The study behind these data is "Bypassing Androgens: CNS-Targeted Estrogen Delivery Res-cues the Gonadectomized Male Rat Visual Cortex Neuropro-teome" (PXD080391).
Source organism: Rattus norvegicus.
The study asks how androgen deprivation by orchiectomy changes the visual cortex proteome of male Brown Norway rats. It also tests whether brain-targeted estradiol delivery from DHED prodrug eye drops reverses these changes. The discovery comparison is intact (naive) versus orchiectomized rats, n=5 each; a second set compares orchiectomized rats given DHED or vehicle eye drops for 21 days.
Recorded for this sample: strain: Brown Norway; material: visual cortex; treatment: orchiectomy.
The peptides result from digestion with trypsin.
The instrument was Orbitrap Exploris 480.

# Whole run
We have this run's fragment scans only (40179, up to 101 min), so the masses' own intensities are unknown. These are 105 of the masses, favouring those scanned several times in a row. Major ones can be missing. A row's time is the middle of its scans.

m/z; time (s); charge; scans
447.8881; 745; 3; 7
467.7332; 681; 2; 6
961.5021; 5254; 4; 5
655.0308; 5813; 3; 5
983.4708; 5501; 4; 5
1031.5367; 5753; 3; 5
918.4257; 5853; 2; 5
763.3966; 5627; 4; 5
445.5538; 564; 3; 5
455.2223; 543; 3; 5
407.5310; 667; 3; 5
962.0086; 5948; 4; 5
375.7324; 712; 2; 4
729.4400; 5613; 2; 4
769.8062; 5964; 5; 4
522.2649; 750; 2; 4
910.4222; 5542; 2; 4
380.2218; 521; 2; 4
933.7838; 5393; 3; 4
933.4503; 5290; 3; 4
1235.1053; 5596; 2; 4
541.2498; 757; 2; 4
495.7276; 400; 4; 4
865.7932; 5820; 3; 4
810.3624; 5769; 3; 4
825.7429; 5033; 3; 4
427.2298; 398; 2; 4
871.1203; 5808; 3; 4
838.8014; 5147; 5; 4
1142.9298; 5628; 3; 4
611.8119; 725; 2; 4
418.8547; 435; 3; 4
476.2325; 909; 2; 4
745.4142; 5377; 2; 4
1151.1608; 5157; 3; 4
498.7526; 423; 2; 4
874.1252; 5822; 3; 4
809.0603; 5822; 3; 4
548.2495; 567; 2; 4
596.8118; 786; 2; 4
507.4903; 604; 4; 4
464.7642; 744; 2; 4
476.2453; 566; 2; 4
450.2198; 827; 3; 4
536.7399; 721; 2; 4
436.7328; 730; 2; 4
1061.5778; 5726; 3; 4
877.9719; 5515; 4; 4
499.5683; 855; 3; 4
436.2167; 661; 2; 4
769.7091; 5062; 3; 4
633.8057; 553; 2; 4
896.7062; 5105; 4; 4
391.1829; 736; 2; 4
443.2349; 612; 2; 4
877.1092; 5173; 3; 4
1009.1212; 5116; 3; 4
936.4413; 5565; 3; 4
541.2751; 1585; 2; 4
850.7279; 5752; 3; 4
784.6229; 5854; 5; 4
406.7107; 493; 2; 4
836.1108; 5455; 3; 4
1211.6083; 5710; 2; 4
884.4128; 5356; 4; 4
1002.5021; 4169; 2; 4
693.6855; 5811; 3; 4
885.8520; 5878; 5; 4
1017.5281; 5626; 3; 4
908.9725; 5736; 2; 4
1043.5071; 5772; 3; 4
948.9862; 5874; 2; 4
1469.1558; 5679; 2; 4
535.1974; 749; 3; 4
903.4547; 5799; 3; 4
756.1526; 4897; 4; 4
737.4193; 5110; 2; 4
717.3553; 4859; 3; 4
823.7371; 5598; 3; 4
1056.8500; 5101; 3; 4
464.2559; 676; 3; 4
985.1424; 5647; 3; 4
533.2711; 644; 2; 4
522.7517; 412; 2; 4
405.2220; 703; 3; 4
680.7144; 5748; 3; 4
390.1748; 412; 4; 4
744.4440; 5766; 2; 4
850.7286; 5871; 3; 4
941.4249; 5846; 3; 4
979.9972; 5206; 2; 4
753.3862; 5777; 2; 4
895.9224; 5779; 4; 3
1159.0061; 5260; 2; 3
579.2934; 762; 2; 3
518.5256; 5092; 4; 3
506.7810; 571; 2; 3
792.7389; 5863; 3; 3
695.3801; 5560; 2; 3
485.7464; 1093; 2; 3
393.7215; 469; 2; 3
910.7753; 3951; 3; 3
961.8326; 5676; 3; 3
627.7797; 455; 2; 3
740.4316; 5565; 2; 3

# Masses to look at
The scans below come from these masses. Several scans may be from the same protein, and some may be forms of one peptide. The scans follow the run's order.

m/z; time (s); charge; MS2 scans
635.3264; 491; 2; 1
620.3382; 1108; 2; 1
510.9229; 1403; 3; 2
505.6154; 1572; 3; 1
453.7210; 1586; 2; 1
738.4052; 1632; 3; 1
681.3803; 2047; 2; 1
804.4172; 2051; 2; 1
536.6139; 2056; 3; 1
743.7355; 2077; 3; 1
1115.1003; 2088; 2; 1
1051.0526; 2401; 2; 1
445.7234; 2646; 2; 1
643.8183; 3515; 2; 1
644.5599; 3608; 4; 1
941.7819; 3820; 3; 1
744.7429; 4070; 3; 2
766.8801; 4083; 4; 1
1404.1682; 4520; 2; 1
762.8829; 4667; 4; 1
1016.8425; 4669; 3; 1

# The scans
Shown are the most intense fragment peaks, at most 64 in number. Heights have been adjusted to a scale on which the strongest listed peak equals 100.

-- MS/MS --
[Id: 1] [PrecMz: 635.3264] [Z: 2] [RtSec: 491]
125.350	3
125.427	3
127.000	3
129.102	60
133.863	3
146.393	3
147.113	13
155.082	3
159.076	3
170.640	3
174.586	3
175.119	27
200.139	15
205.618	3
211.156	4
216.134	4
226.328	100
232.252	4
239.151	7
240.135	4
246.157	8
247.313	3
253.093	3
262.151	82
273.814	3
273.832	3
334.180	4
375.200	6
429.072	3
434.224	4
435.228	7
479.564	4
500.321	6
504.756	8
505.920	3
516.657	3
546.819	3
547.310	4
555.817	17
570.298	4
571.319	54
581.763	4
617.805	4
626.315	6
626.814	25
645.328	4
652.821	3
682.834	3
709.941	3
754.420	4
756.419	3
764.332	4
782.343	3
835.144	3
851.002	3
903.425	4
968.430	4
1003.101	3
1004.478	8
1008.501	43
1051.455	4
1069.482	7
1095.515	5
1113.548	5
Matched peaks: 175.119 y1 | 239.151 b2-NH3 | 262.151 y2 | 504.756 b8++ | 626.315 precursor-H2O++ | 626.814 precursor-NH3++ | 756.419 b6 | 764.332 y6 | 1008.501 b8 | 1113.548 y9
Proposed sequence: RVLHSYHDSR, 0.95
Protein: a variant or close relative of Septin-11 (Septin11, B3GNI6)

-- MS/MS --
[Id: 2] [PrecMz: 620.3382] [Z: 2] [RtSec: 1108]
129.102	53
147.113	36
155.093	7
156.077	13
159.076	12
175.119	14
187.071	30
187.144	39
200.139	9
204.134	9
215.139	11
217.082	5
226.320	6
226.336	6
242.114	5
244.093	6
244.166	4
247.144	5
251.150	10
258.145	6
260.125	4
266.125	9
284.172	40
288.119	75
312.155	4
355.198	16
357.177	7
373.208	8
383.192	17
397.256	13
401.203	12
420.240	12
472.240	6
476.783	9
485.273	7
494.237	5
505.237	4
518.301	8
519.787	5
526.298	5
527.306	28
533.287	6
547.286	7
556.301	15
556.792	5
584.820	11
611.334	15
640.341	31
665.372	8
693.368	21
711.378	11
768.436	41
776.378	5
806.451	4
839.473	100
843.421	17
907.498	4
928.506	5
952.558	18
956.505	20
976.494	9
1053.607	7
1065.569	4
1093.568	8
Matched peaks: 129.102 y1-H2O | 147.113 y1 | 159.076 a2 | 187.071 b2 | 187.144 int. TI-CO | 200.139 int. AK | 215.139 int. TI | 217.082 int. DT | 244.093 int. NE | 251.150 int. LH | 260.125 a3 | 284.172 y2 | 288.119 b3 | 357.177 int. NEL | 373.208 a4 | 383.192 b4-H2O | 397.256 y3 | 401.203 b4 | 420.240 y7++ | 472.240 b5 | 476.783 y8++ | 485.273 int. KNEL | 494.237 int. NELH | 518.301 y9-H2O++ | 526.298 y4 | 527.306 y9++ | 547.286 b10++ | 584.820 y10++ | 611.334 precursor-H2O++ | 640.341 y5 | 768.436 y6 | 839.473 y7 | 843.421 b8 | 928.506 a9 | 952.558 y8 | 956.505 b9 | 1053.607 y9 | 1065.569 a10 | 1093.568 b10
Proposed sequence: ADTIAKNELHK, 0.99
Protein: Septin-11 (Septin11, B3GNI6)

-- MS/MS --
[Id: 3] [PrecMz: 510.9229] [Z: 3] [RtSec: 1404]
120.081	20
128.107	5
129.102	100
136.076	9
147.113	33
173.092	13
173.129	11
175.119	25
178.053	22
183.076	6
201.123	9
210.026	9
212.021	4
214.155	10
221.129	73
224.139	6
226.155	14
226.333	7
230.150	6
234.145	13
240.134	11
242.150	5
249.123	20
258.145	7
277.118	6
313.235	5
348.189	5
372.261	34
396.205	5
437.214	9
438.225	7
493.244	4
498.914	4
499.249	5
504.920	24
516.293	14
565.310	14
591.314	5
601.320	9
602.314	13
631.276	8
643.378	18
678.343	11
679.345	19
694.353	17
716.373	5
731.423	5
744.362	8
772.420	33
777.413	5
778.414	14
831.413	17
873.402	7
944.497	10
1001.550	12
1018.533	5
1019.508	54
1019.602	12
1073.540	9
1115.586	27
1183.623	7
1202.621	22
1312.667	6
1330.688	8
Matched peaks: 120.081 imm. F | 173.092 a2 | 175.119 y1 | 183.076 b2-H2O | 437.214 y3 | 504.920 precursor-H2O+++ | 565.310 y4 | 601.320 y9++ | 694.353 y5 | 831.413 y6 | 944.497 y7 | 1073.540 y8 | 1183.623 y9-H2O | 1312.667 y10-H2O | 1330.688 y10
Proposed sequence: EAEKELHEKFDR, 0.99
Protein: a variant or close relative of Septin-11 (Septin11, B3GNI6)
Apparently also in the isolation window: QLVSGSVNSK (2+), giving 147.113 y1 | 234.145 y2 | 242.150 b2 | 348.189 y3 | 591.314 y6 | 678.343 y7 | 777.413 y8

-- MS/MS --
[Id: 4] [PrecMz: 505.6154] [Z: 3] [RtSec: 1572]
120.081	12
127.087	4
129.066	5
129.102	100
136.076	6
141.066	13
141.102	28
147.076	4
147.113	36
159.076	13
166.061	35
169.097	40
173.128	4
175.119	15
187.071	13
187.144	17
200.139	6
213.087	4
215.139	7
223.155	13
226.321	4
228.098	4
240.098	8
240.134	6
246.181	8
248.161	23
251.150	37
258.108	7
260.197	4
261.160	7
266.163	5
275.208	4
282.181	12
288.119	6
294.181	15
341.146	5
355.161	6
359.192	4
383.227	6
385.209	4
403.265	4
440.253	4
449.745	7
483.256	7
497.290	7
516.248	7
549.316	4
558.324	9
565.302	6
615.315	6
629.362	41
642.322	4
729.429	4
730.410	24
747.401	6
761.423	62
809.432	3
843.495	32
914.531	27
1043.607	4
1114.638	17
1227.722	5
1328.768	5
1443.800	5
Against scan 2, this peptide measures about 275.16 Da heavier. Recurring here: scan 2's b2, b3 and y1. Shifted by that mass: scan 2's y6 to 1043.607 (y8 here), y7 to 1114.638 (y9 here), y8 to 1227.722 (y10 here), y9 to 1328.768 (y11 here).
Matched peaks: 120.081 imm. F | 129.102 y1-H2O | 147.113 y1 | 159.076 a2 | 187.071 b2 | 288.119 b3 | 294.181 y2 | 449.745 y7-NH3++ | 1043.607 y8 | 1114.638 y9 | 1227.722 y10 | 1328.768 y11 | 1443.800 y12
Proposed sequence: ADTIAKNELHKFK, 0.99
Protein: Septin-11 (Septin11, B3GNI6)

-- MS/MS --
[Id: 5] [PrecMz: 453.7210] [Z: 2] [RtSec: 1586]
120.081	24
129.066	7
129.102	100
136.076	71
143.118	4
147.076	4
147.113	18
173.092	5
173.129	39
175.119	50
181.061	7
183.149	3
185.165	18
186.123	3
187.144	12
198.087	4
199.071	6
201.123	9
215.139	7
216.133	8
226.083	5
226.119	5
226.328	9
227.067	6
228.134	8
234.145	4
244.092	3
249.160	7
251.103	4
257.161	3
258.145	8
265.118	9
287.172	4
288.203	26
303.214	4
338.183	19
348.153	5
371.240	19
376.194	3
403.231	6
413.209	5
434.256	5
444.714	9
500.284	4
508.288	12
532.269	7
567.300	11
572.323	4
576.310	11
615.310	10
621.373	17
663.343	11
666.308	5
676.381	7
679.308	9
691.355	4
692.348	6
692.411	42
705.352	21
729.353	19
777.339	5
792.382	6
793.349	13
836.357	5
Matched peaks: 175.119 y1 | 228.134 b2 | 288.203 y2 | 403.231 y3 | 444.714 precursor-H2O++ | 532.269 y4 | 615.310 y5-CH4SO | 679.308 y5 | 729.353 y6-CH4SO | 793.349 y6
Proposed sequence: INM(+15.99)EDLR, 0.99
Protein: a variant or close relative of Septin-11 (Septin11, B3GNI6)

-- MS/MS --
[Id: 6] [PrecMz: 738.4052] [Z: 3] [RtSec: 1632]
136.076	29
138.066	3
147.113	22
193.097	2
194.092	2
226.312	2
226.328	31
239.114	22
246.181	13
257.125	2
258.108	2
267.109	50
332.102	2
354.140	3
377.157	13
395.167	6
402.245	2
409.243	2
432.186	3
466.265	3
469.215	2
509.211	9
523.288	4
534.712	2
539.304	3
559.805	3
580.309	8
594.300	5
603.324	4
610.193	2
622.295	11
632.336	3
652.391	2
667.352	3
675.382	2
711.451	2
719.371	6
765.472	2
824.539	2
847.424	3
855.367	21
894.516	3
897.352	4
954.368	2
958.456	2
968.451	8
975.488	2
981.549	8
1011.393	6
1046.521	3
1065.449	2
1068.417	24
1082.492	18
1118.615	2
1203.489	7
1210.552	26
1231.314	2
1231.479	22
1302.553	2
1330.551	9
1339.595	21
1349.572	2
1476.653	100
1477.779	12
Matched peaks: 147.113 y1 | 632.336 y6 | 675.382 b13-NH3++ | 711.451 b7 | 719.371 y7 | 824.539 b8 | 847.424 y8 | 958.456 y9-NH3 | 975.488 y9 | 1046.521 y10
Proposed sequence: KKAAAQLLQSQAQQSGAQQTK, 0.90
Protein: Septin-11 (Septin11, B3GNI6)
Apparently also in the isolation window: HEQNIDC(+57.02)GGGYVK (2+), giving 246.181 y2 | 267.109 b2 | 395.167 b3 | 409.243 y3 | 466.265 y4 | 509.211 b4 | 523.288 y5 | 580.309 y6 | 622.295 b5 | 855.367 y8 | 897.352 b7 | 954.368 b8 | 968.451 y9 | 1011.393 b9 | 1068.417 b10 | 1082.492 y10 | 1210.552 y11 | 1231.479 b11 | 1330.551 b12 | 1339.595 y12

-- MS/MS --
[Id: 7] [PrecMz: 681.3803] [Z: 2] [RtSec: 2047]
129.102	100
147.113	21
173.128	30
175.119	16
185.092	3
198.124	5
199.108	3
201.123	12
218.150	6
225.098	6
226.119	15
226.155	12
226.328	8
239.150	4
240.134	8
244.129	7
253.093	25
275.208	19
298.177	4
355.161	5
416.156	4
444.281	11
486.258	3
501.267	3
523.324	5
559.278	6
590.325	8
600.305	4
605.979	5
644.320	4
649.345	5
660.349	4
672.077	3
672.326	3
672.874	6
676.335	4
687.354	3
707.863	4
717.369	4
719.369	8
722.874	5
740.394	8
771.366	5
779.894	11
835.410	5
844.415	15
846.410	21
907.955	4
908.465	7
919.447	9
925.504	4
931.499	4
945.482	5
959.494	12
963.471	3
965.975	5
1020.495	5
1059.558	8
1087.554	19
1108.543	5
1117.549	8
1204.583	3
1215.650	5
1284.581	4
Matched peaks: 129.102 y1-H2O | 147.113 y1 | 275.208 y2 | 660.349 b5 | 672.874 precursor-NH3++ | 717.369 b6 | 846.410 b7 | 931.499 a8 | 959.494 b8 | 1059.558 a9 | 1087.554 b9 | 1215.650 b10
Proposed sequence: RNEFLGELQKK, 0.99
Protein: Septin-11 (Septin11, B3GNI6)
Apparently also in the isolation window: SLSDPKPLSPTAEESAKER (3+), giving 175.119 y1 | 201.123 b2 | 590.325 y5 | 719.369 y6 | 919.447 y8 | 925.504 b9 | 1020.495 y9 | 1117.549 y10 | 1204.583 y11

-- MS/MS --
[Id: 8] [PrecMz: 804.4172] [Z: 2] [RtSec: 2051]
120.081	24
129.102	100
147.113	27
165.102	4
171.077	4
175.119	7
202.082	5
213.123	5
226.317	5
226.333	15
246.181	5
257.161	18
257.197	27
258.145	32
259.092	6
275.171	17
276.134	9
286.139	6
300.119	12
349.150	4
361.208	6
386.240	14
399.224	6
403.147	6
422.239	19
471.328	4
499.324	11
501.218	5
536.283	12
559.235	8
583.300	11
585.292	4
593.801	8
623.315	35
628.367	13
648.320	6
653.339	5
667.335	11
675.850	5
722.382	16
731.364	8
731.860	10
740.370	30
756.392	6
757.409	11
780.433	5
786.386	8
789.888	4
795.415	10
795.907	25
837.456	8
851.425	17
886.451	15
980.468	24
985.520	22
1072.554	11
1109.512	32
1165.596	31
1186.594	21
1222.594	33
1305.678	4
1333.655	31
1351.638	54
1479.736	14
Matched peaks: 120.081 imm. F | 129.102 y1-H2O | 147.113 y1 | 202.082 int. SN | 257.161 y2-H2O | 257.197 b2 | 258.145 y2-NH3 | 259.092 int. EE | 275.171 y2 | 276.134 int. FQ | 349.150 int. SNF | 386.240 b3 | 422.239 y3 | 471.328 a4 | 499.324 b4 | 501.218 int. ELEE | 536.283 y4 | 585.292 b10-NH3++ | 593.801 b10++ | 623.315 y5 | 628.367 b5 | 667.335 b11++ | 722.382 y6 | 731.364 b12++ | 731.860 y12-NH3++ | 740.370 y12++ | 757.409 b6 | 795.415 precursor-H2O++ | 795.907 precursor-NH3++ | 851.425 y7 | 886.451 b7 | 980.468 y8 | 985.520 b8 | 1072.554 b9 | 1109.512 y9 | 1186.594 b10 | 1222.594 y10 | 1333.655 b11 | 1351.638 y11 | 1479.736 y12
Proposed sequence: KKELEEEVSNFQK, 0.99
Protein: Septin-11 (Septin11, B3GNI6)

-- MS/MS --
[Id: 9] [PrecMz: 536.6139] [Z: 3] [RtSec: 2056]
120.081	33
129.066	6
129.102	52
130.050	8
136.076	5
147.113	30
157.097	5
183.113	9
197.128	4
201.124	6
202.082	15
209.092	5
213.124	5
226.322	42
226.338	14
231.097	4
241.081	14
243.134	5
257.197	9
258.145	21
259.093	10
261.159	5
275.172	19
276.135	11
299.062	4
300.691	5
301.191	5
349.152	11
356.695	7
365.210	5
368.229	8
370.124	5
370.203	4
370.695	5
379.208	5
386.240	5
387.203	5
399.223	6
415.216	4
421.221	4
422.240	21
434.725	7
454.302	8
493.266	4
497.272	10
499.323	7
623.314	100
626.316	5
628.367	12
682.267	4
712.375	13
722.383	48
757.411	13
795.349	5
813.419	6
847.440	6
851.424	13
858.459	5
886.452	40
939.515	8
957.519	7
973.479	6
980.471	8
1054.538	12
The same neutral mass as scan 8, at another charge and at about the same time. Recurring here: scan 8's b7, y1, y2, y3, y5, y6, y7 and y8.
Matched peaks: 120.081 imm. F | 129.102 b2++ | 147.113 y1 | 202.082 int. SN | 231.097 int. EE-CO | 241.081 int. EE-H2O | 243.134 int. EL | 257.197 b2 | 258.145 y2-NH3 | 259.093 int. EE | 275.172 y2 | 276.135 int. FQ | 349.152 int. SNF | 368.229 b3-H2O | 370.203 b6-H2O++ | 370.695 b6-NH3++ | 379.208 b6++ | 386.240 b3 | 422.240 y3 | 434.725 b7-H2O++ | 493.266 b8++ | 499.323 b4 | 623.314 y5 | 628.367 b5 | 722.383 y6 | 757.411 b6 | 851.424 y7 | 858.459 a7 | 886.452 b7 | 980.471 y8 | 1054.538 b9-H2O
Proposed sequence: KKELEEEVSNFQK, 0.99
Protein: Septin-11 (Septin11, B3GNI6)

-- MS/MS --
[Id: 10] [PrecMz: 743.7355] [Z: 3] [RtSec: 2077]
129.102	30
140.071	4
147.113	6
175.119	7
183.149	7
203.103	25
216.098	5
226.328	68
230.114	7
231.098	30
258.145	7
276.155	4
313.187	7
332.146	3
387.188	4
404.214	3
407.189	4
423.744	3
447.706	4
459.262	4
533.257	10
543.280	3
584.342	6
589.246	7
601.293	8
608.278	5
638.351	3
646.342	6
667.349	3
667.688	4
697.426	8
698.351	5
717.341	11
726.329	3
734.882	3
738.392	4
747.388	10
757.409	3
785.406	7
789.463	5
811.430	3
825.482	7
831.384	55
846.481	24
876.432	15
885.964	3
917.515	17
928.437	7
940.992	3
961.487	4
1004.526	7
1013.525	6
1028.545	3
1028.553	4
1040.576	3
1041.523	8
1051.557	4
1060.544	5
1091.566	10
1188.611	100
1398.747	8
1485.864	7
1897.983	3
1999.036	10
Matched peaks: 175.119 y1 | 423.744 y8++ | 459.262 y9++ | 584.342 b6 | 697.426 b7 | 789.463 y7 | 825.482 b8 | 846.481 y8 | 917.515 y9 | 1028.545 y10-NH3 | 1040.576 b10
Proposed sequence: KAAAELLQSQGSQAGGSQTLKR, 0.90
Protein: a variant or close relative of Septin-11 (Septin11, B3GNI6)

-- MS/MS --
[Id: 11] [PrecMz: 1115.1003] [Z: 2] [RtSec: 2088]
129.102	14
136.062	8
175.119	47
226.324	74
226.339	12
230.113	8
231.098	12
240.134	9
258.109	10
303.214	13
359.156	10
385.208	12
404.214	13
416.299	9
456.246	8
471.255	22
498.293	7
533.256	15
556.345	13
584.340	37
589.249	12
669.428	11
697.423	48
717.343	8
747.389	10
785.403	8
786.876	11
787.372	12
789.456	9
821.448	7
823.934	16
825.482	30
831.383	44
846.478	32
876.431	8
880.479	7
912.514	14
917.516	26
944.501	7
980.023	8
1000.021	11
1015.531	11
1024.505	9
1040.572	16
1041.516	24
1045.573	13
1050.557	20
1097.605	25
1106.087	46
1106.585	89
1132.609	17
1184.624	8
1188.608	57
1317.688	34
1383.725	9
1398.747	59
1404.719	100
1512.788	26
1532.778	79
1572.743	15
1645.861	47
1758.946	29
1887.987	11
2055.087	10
The same neutral mass as scan 10, at another charge and at about the same time. Recurring here: that scan's b6, b7, b8, b10, y1, y7, y8 and y9.
Matched peaks: 175.119 y1 | 230.113 int. QT | 303.214 y2 | 385.208 int. AAEL | 416.299 y3 | 471.255 b5 | 556.345 a6 | 584.340 b6 | 669.428 a7 | 697.423 b7 | 789.456 y7 | 825.482 b8 | 846.478 y8 | 912.514 b9 | 917.516 y9 | 944.501 y18++ | 980.023 y19++ | 1015.531 y20++ | 1040.572 b10 | 1045.573 y10 | 1097.605 b11 | 1106.087 precursor-H2O++ | 1106.585 precursor-NH3++ | 1132.609 y11 | 1184.624 b12 | 1317.688 y13 | 1383.725 b14 | 1404.719 y14 | 1532.778 y15 | 1645.861 y16 | 1758.946 y17 | 1887.987 y18 | 2055.087 b21
Proposed sequence: KAAAELLQSQGSQAGGSQTLKR, 0.99
Protein: a variant or close relative of Septin-11 (Septin11, B3GNI6)

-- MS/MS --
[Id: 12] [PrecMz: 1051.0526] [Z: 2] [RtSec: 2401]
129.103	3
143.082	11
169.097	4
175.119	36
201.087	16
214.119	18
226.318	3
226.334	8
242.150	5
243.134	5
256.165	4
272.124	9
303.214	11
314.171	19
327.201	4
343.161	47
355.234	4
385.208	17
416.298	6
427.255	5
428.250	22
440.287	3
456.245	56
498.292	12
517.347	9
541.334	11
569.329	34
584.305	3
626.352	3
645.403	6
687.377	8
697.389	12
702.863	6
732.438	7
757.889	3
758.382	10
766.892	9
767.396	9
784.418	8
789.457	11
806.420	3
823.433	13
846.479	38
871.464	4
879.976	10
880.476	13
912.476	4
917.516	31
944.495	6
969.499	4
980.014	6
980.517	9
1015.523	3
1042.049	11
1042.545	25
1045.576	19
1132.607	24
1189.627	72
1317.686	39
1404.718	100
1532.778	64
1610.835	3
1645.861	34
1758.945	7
Compared with scan 10, this peptide measures about 128.09 Da lighter. Recurring here: that scan's y1, y7, y8 and y9. Shifted by that mass: that scan's b6 to 456.245 (b5 here), b7 to 569.329 (b6 here), b8 to 697.389 (b7 here), b10 to 912.476 (b9 here).
Matched peaks: 143.082 b2 | 175.119 y1 | 201.087 int. AE | 214.119 b3 | 242.150 int. LQ | 243.134 int. EL | 272.124 int. AAE | 303.214 y2 | 314.171 int. AEL | 343.161 b4 | 355.234 int. LLQ | 385.208 int. AAEL | 416.298 y3 | 427.255 int. AELL | 428.250 a5 | 456.245 b5 | 517.347 y4 | 541.334 a6 | 569.329 b6 | 645.403 y5 | 697.389 b7 | 702.863 y14++ | 732.438 y6 | 757.889 y15-H2O++ | 758.382 y15-NH3++ | 766.892 y15++ | 767.396 b8-NH3 | 784.418 b8 | 789.457 y7 | 823.433 y16++ | 846.479 y8 | 871.464 y17-NH3++ | 879.976 y17++ | 880.476 y17++ isotope | 912.476 b9 | 917.516 y9 | 944.495 y18++ | 969.499 b10 | 980.014 y19++ | 980.517 y19++ isotope | 1042.049 precursor-H2O++ | 1042.545 precursor-NH3++ | 1045.576 y10 | 1132.607 y11 | 1189.627 y12 | 1317.686 y13 | 1404.718 y14 | 1532.778 y15 | 1645.861 y16 | 1758.945 y17
Proposed sequence: AAAELLQSQGSQAGGSQTLKR, 0.99
Protein: a variant or close relative of Septin-11 (Septin11, B3GNI6)

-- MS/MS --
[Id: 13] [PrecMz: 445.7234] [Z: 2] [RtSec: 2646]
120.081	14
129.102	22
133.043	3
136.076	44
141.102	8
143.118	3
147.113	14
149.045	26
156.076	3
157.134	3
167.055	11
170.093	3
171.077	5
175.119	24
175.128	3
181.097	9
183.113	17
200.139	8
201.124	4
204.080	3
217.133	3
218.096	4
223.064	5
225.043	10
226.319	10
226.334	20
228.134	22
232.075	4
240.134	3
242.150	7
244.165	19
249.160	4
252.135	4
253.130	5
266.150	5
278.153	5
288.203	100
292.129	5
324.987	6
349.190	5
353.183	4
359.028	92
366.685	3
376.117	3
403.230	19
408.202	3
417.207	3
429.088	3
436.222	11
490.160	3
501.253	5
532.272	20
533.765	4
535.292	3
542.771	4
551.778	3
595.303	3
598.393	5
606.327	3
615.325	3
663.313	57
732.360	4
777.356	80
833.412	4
Compared with scan 5, the neutral mass is about 16.00 Da lighter. The peaks in common include scan 5's b2, y1, y2, y3 and y4. Moved by the same mass: that scan's y5 to 663.313, y6 to 777.356.
Matched peaks: 175.119 y1 | 200.139 a2 | 228.134 b2 | 288.203 y2 | 376.117 int. MED | 403.230 y3 | 490.160 int. NMED | 532.272 y4 | 663.313 y5 | 777.356 y6
Proposed sequence: INMEDLR, 0.99
Protein: a variant or close relative of Septin-11 (Septin11, B3GNI6)

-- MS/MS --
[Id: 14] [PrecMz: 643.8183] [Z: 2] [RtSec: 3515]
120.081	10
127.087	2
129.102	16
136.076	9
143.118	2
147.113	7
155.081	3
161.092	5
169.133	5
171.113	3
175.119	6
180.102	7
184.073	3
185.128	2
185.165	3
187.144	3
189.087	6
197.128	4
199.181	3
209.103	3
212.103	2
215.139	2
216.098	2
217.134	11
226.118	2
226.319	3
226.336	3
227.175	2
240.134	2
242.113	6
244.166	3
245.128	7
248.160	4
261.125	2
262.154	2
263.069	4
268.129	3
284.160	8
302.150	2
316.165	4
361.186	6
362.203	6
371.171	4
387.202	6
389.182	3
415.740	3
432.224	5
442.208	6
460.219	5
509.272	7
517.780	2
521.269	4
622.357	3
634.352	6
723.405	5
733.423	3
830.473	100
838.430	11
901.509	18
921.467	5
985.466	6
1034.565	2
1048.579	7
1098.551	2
Matched peaks: 120.081 imm. F | 129.102 y1-H2O | 147.113 y1 | 161.092 a2 | 189.087 b2 | 248.160 y2 | 284.160 b3-H2O | 362.203 y3 | 509.272 y4 | 622.357 y5 | 723.405 y6 | 838.430 y7 | 921.467 y8-CH4SO | 985.466 y8 | 1098.551 y9
Proposed sequence: STLM(+15.99)DTLFNTK, 0.99
Protein: Septin-11 (Septin11, B3GNI6)

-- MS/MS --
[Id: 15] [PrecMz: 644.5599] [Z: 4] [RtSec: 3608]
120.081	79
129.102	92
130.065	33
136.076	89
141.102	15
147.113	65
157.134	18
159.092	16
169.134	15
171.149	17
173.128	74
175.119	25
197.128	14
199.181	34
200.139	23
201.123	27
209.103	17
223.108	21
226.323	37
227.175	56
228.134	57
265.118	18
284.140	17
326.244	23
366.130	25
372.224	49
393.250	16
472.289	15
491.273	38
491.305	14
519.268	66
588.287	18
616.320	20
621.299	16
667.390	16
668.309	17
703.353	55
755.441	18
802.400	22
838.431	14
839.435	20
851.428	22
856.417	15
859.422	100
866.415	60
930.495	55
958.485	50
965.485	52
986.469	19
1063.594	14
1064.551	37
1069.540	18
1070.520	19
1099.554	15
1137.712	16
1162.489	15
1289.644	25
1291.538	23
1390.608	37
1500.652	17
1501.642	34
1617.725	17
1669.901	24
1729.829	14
Matched peaks: 120.081 imm. F | 129.102 y1-H2O | 136.076 imm. Y | 147.113 y1 | 159.092 imm. W | 197.128 y3++ | 393.250 y3 | 491.273 a4 | 519.268 b4 | 616.320 b5 | 668.309 y5 | 802.400 b6 | 859.422 b7 | 930.495 a8 | 958.485 b8 | 1162.489 y9 | 1291.538 y10 | 1390.608 y11 | 1500.652 y12-H2O | 1501.642 y12-NH3 | 1617.725 y13
Proposed sequence: ARQYPWGVVQVENENHC(+57.02)DFVK, 0.99
Protein: Septin-11 (Septin11, B3GNI6) (or a close relative)

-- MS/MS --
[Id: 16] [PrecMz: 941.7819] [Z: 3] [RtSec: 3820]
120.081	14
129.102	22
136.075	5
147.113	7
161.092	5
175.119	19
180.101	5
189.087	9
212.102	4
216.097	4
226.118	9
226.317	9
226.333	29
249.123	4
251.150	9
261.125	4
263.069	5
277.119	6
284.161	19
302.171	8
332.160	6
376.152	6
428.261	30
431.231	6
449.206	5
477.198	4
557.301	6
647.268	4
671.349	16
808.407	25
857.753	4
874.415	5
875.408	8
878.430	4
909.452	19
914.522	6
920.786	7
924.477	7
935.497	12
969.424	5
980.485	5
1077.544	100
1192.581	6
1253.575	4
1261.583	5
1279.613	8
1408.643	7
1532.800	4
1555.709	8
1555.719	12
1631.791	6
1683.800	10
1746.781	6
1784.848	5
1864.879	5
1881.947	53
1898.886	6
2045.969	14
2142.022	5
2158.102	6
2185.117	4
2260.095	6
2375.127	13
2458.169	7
Relative to scan 14, the neutral mass is about 1536.70 Da heavier. The peaks in common include that scan's b2. Moved by the same mass: that scan's y1 to 1683.800 (y15 here), y2 to 1784.848 (y16 here), y3 to 1898.886 (y17 here), y4 to 2045.969 (y18 here), y6 to 2260.095 (y20 here).
Matched peaks: 120.081 imm. F | 161.092 a2 | 175.119 y1 | 189.087 b2 | 216.097 int. NT | 249.123 int. FE-CO | 261.125 int. LM(+15.99) | 263.069 int. M(+15.99)D | 277.119 int. FE | 284.161 b3-H2O | 302.171 b3 | 376.152 int. LM(+15.99)D | 428.261 y4 | 449.206 b4 | 477.198 int. TLM(+15.99)D | 557.301 y5 | 647.268 b6-H2O | 671.349 y6 | 808.407 y7 | 909.452 y8 | 980.485 y9 | 1077.544 y10 | 1192.581 y11 | 1261.583 y22++ | 1279.613 y12 | 1408.643 y13 | 1555.709 y14 | 1683.800 y15 | 1746.781 b15 | 1784.848 y16 | 1898.886 y17 | 2045.969 y18 | 2142.022 y19-NH3 | 2260.095 y20 | 2375.127 y21 | 2458.169 y22-CH4SO
Proposed sequence: STLM(+15.99)DTLFNTKFESDPATHNEPGVR, 0.99
Protein: Septin-11 (Septin11, B3GNI6)

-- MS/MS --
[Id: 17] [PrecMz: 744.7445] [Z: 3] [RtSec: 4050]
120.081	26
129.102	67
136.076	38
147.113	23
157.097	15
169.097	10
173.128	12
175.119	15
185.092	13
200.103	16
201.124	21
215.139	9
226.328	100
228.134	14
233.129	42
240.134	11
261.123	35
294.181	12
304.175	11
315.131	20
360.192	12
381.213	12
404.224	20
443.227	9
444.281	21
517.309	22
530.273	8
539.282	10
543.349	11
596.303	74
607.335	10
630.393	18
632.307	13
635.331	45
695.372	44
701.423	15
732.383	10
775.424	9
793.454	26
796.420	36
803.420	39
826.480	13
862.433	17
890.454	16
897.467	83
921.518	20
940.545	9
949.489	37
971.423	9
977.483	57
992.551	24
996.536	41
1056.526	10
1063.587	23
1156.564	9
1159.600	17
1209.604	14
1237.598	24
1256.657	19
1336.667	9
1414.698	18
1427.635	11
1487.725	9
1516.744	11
Matched peaks: 136.076 imm. Y | 175.119 y1 | 404.224 y3 | 517.309 y4 | 543.349 b5 | 630.393 y5 | 701.423 b7 | 793.454 y6 | 921.518 y7 | 940.545 b10 | 992.551 y8 | 1063.587 y9
Proposed sequence: KVTITGTPAATQAAQYLITQR, 0.90
Protein: RNA-binding protein Nova-1 (Nova1, Q80WA4)
Apparently also in the isolation window: FRPSFPASSPYVTTVGGTSFK (3+), giving 147.113 y1 | 294.181 y2 | 304.175 b2 | 381.213 y3 | 539.282 y5 | 596.303 y6 | 635.331 b5 | 695.372 y7 | 732.383 b6 | 796.420 y8 | 803.420 b7 | 890.454 b8 | 897.467 y9 | 977.483 b9 | 996.536 y10 | 1159.600 y11 | 1237.598 b11 | 1256.657 y12 | 1336.667 b12

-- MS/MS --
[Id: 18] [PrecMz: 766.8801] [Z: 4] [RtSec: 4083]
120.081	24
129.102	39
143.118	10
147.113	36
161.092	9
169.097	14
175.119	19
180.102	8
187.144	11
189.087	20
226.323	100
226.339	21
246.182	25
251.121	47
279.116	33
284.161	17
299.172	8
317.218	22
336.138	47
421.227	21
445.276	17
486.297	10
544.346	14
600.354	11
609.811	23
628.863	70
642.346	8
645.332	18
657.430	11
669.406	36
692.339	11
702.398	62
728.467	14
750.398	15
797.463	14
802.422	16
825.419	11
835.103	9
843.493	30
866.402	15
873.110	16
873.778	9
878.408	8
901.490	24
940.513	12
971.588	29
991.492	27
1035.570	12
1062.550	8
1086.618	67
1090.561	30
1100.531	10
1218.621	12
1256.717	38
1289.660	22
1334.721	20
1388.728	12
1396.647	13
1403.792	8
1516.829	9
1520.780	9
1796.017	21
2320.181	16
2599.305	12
Matched peaks: 120.081 imm. F | 161.092 a2 | 175.119 y1 | 189.087 b2 | 284.161 b3-H2O | 669.406 y6 | 797.463 y7 | 825.419 y15++ | 1035.570 y9 | 1334.721 y12 | 1520.780 y14 | 2599.305 y23-NH3
Proposed sequence: STLM(+15.99)DTLFNTKFEGEPTTHTQPGVQLR, 0.90
Protein: a variant or close relative of Septin-11 (Septin11, B3GNI6)

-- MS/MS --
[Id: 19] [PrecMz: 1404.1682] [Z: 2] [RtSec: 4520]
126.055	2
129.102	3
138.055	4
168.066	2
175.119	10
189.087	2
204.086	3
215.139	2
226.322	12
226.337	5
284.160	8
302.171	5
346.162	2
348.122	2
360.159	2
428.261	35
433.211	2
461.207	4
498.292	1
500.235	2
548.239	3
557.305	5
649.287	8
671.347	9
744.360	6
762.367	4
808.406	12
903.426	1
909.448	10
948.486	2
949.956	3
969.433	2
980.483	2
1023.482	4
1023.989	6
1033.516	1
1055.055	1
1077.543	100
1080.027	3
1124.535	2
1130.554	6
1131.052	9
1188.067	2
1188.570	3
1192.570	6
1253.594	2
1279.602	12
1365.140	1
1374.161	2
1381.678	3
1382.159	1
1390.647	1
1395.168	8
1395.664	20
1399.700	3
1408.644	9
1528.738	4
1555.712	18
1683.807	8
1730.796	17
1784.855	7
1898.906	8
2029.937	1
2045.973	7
Against scan 16, the neutral mass is about 16.00 Da lighter. The peaks in common include scan 16's y10, y11, y12, y13, y14, y15, y16 and y18. Shifted by that mass, divided by the ion's charge: scan 16's b4 to 433.211, b15 to 1730.796, y22++ to 1253.594.
Matched peaks: 175.119 y1 | 189.087 b2 | 215.139 int. TL | 284.160 b3-H2O | 302.171 b3 | 348.122 int. MDT | 360.159 int. LMD | 428.261 y4 | 433.211 b4 | 461.207 int. TLMD | 548.239 b5 | 557.305 y5 | 649.287 b6 | 671.347 y6 | 744.360 b7-H2O | 762.367 b7 | 808.406 y7 | 980.483 y9 | 1023.482 b9 | 1077.543 y10 | 1080.027 y19++ | 1124.535 b10 | 1130.554 y20++ | 1131.052 y20++ isotope | 1188.067 y21++ | 1188.570 y21++ isotope | 1192.570 y11 | 1253.594 y22++ | 1279.602 y12 | 1381.678 b12-H2O | 1395.168 precursor-H2O++ | 1395.664 precursor-NH3++ | 1399.700 b12 | 1408.644 y13 | 1528.738 b13 | 1555.712 y14 | 1683.807 y15 | 1730.796 b15 | 1784.855 y16 | 2045.973 y18
Proposed sequence: STLMDTLFNTKFESDPATHNEPGVR, 0.99
Protein: Septin-11 (Septin11, B3GNI6)

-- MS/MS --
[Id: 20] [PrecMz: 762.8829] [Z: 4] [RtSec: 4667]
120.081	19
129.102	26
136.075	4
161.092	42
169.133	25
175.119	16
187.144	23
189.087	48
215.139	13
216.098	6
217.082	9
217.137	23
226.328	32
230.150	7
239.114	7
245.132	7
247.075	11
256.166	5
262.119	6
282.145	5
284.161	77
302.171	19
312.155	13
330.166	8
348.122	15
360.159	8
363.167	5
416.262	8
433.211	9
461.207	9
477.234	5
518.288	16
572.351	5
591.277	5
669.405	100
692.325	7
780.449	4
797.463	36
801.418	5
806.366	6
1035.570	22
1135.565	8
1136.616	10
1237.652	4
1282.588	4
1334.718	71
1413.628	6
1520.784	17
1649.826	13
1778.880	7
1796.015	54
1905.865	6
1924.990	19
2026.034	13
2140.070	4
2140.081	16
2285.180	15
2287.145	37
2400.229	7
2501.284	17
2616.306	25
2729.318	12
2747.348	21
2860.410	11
Relative to scan 18, this peptide measures about 15.99 Da lighter. Shared peaks include scan 18's b2, y1, y6, y7, y9, y12 and y14.
Matched peaks: 120.081 imm. F | 161.092 a2 | 175.119 y1 | 187.144 int. TL-CO | 189.087 b2 | 215.139 int. TL | 216.098 int. NT | 217.082 int. DT | 217.137 int. LM-CO | 230.150 int. TK | 239.114 int. TH | 245.132 int. LM | 247.075 int. MD | 262.119 int. FN | 284.161 b3-H2O | 302.171 b3 | 312.155 int. DTL-H2O | 330.166 int. DTL | 348.122 int. MDT | 360.159 int. LMD | 363.167 int. FNT | 416.262 y3 | 433.211 b4 | 461.207 int. TLMD | 477.234 int. DTLF | 518.288 y9++ | 572.351 y5 | 669.405 y6 | 797.463 y7 | 1035.570 y9 | 1135.565 y20-NH3++ | 1136.616 y10 | 1334.718 y12 | 1520.784 y14 | 1649.826 y15 | 1778.880 y16-H2O | 1924.990 y17 | 2026.034 y18 | 2140.081 y19 | 2287.145 y20 | 2400.229 y21 | 2501.284 y22 | 2616.306 y23 | 2729.318 y24-H2O | 2747.348 y24 | 2860.410 y25
Proposed sequence: STLMDTLFNTKFEGEPTTHTQPGVQLR, 0.99
Protein: a variant or close relative of Septin-11 (Septin11, B3GNI6)

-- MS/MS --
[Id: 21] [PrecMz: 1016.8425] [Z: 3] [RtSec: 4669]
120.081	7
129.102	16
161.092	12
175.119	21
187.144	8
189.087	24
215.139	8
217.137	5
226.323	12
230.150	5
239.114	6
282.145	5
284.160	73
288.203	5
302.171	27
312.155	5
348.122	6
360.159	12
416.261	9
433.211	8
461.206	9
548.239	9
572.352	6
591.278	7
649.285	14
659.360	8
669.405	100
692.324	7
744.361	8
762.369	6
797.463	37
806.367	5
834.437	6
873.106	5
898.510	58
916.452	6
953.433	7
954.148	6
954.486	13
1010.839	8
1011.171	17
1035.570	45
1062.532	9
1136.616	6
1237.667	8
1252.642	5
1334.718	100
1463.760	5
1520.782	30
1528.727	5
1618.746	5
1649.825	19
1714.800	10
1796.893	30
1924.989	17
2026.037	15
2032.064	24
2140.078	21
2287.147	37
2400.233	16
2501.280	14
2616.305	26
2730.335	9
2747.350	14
The same neutral mass as scan 20, at another charge and at about the same time. Shared peaks include scan 20's y17, y18, y19, y20, y21, y22, y23 and y24.
Matched peaks: 120.081 imm. F | 161.092 a2 | 175.119 y1 | 187.144 int. TL-CO | 189.087 b2 | 215.139 int. TL | 230.150 int. TK | 239.114 int. TH | 284.160 b3-H2O | 288.203 y2 | 302.171 b3 | 348.122 int. MDT | 360.159 int. LMD | 416.261 y3 | 433.211 b4 | 461.206 int. TLMD | 548.239 b5 | 572.352 y5 | 649.285 b6 | 669.405 y6 | 744.361 b7-H2O | 762.369 b7 | 797.463 y7 | 898.510 y8 | 916.452 y24+++ | 954.148 y25+++ | 954.486 y17-NH3++ | 1010.839 precursor-H2O+++ | 1011.171 precursor-NH3+++ | 1035.570 y9 | 1136.616 y10 | 1237.667 y11 | 1334.718 y12 | 1463.760 y13 | 1520.782 y14 | 1528.727 b13 | 1649.825 y15 | 1714.800 b15 | 1796.893 y16 | 1924.989 y17 | 2026.037 y18 | 2140.078 y19 | 2287.147 y20 | 2400.233 y21 | 2501.280 y22 | 2616.305 y23 | 2730.335 y24-NH3 | 2747.350 y24
Proposed sequence: STLMDTLFNTKFEGEPTTHTQPGVQLR, 0.99
Protein: a variant or close relative of Septin-11 (Septin11, B3GNI6)

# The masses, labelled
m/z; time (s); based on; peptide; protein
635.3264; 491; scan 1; RVLHSYHDSR; a variant or close relative of Septin11
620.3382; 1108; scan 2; ADTIAKNELHK; Septin11
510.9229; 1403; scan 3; EAEKELHEKFDR; a variant or close relative of Septin11
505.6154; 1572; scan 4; ADTIAKNELHKFK; Septin11
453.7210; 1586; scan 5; INM(+15.99)EDLR; a variant or close relative of Septin11
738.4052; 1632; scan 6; KKAAAQLLQSQAQQSGAQQTK; Septin11
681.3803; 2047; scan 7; RNEFLGELQKK; Septin11
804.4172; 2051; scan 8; KKELEEEVSNFQK; Septin11
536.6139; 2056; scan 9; KKELEEEVSNFQK; Septin11
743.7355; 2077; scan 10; KAAAELLQSQGSQAGGSQTLKR; a variant or close relative of Septin11
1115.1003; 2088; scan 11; KAAAELLQSQGSQAGGSQTLKR; a variant or close relative of Septin11
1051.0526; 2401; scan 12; AAAELLQSQGSQAGGSQTLKR; a variant or close relative of Septin11
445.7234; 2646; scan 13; INMEDLR; a variant or close relative of Septin11
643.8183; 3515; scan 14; STLM(+15.99)DTLFNTK; Septin11
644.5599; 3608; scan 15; ARQYPWGVVQVENENHC(+57.02)DFVK; Septin11 (or a close relative)
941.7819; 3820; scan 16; STLM(+15.99)DTLFNTKFESDPATHNEPGVR; Septin11
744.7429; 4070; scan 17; KVTITGTPAATQAAQYLITQR; Nova1
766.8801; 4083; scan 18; STLM(+15.99)DTLFNTKFEGEPTTHTQPGVQLR; a variant or close relative of Septin11
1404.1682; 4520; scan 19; STLMDTLFNTKFESDPATHNEPGVR; Septin11
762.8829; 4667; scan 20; STLMDTLFNTKFEGEPTTHTQPGVQLR; a variant or close relative of Septin11
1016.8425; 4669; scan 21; STLMDTLFNTKFEGEPTTHTQPGVQLR; a variant or close relative of Septin11

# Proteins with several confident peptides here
- Scans 1, 2, 3, 4, 5, 6, 7, 8, 9, 10, 11, 12, 13, 14, 15, 16, 18, 19, 20 and 21: 14 peptides of Septin-11 (Septin11, B3GNI6) or of its close relatives.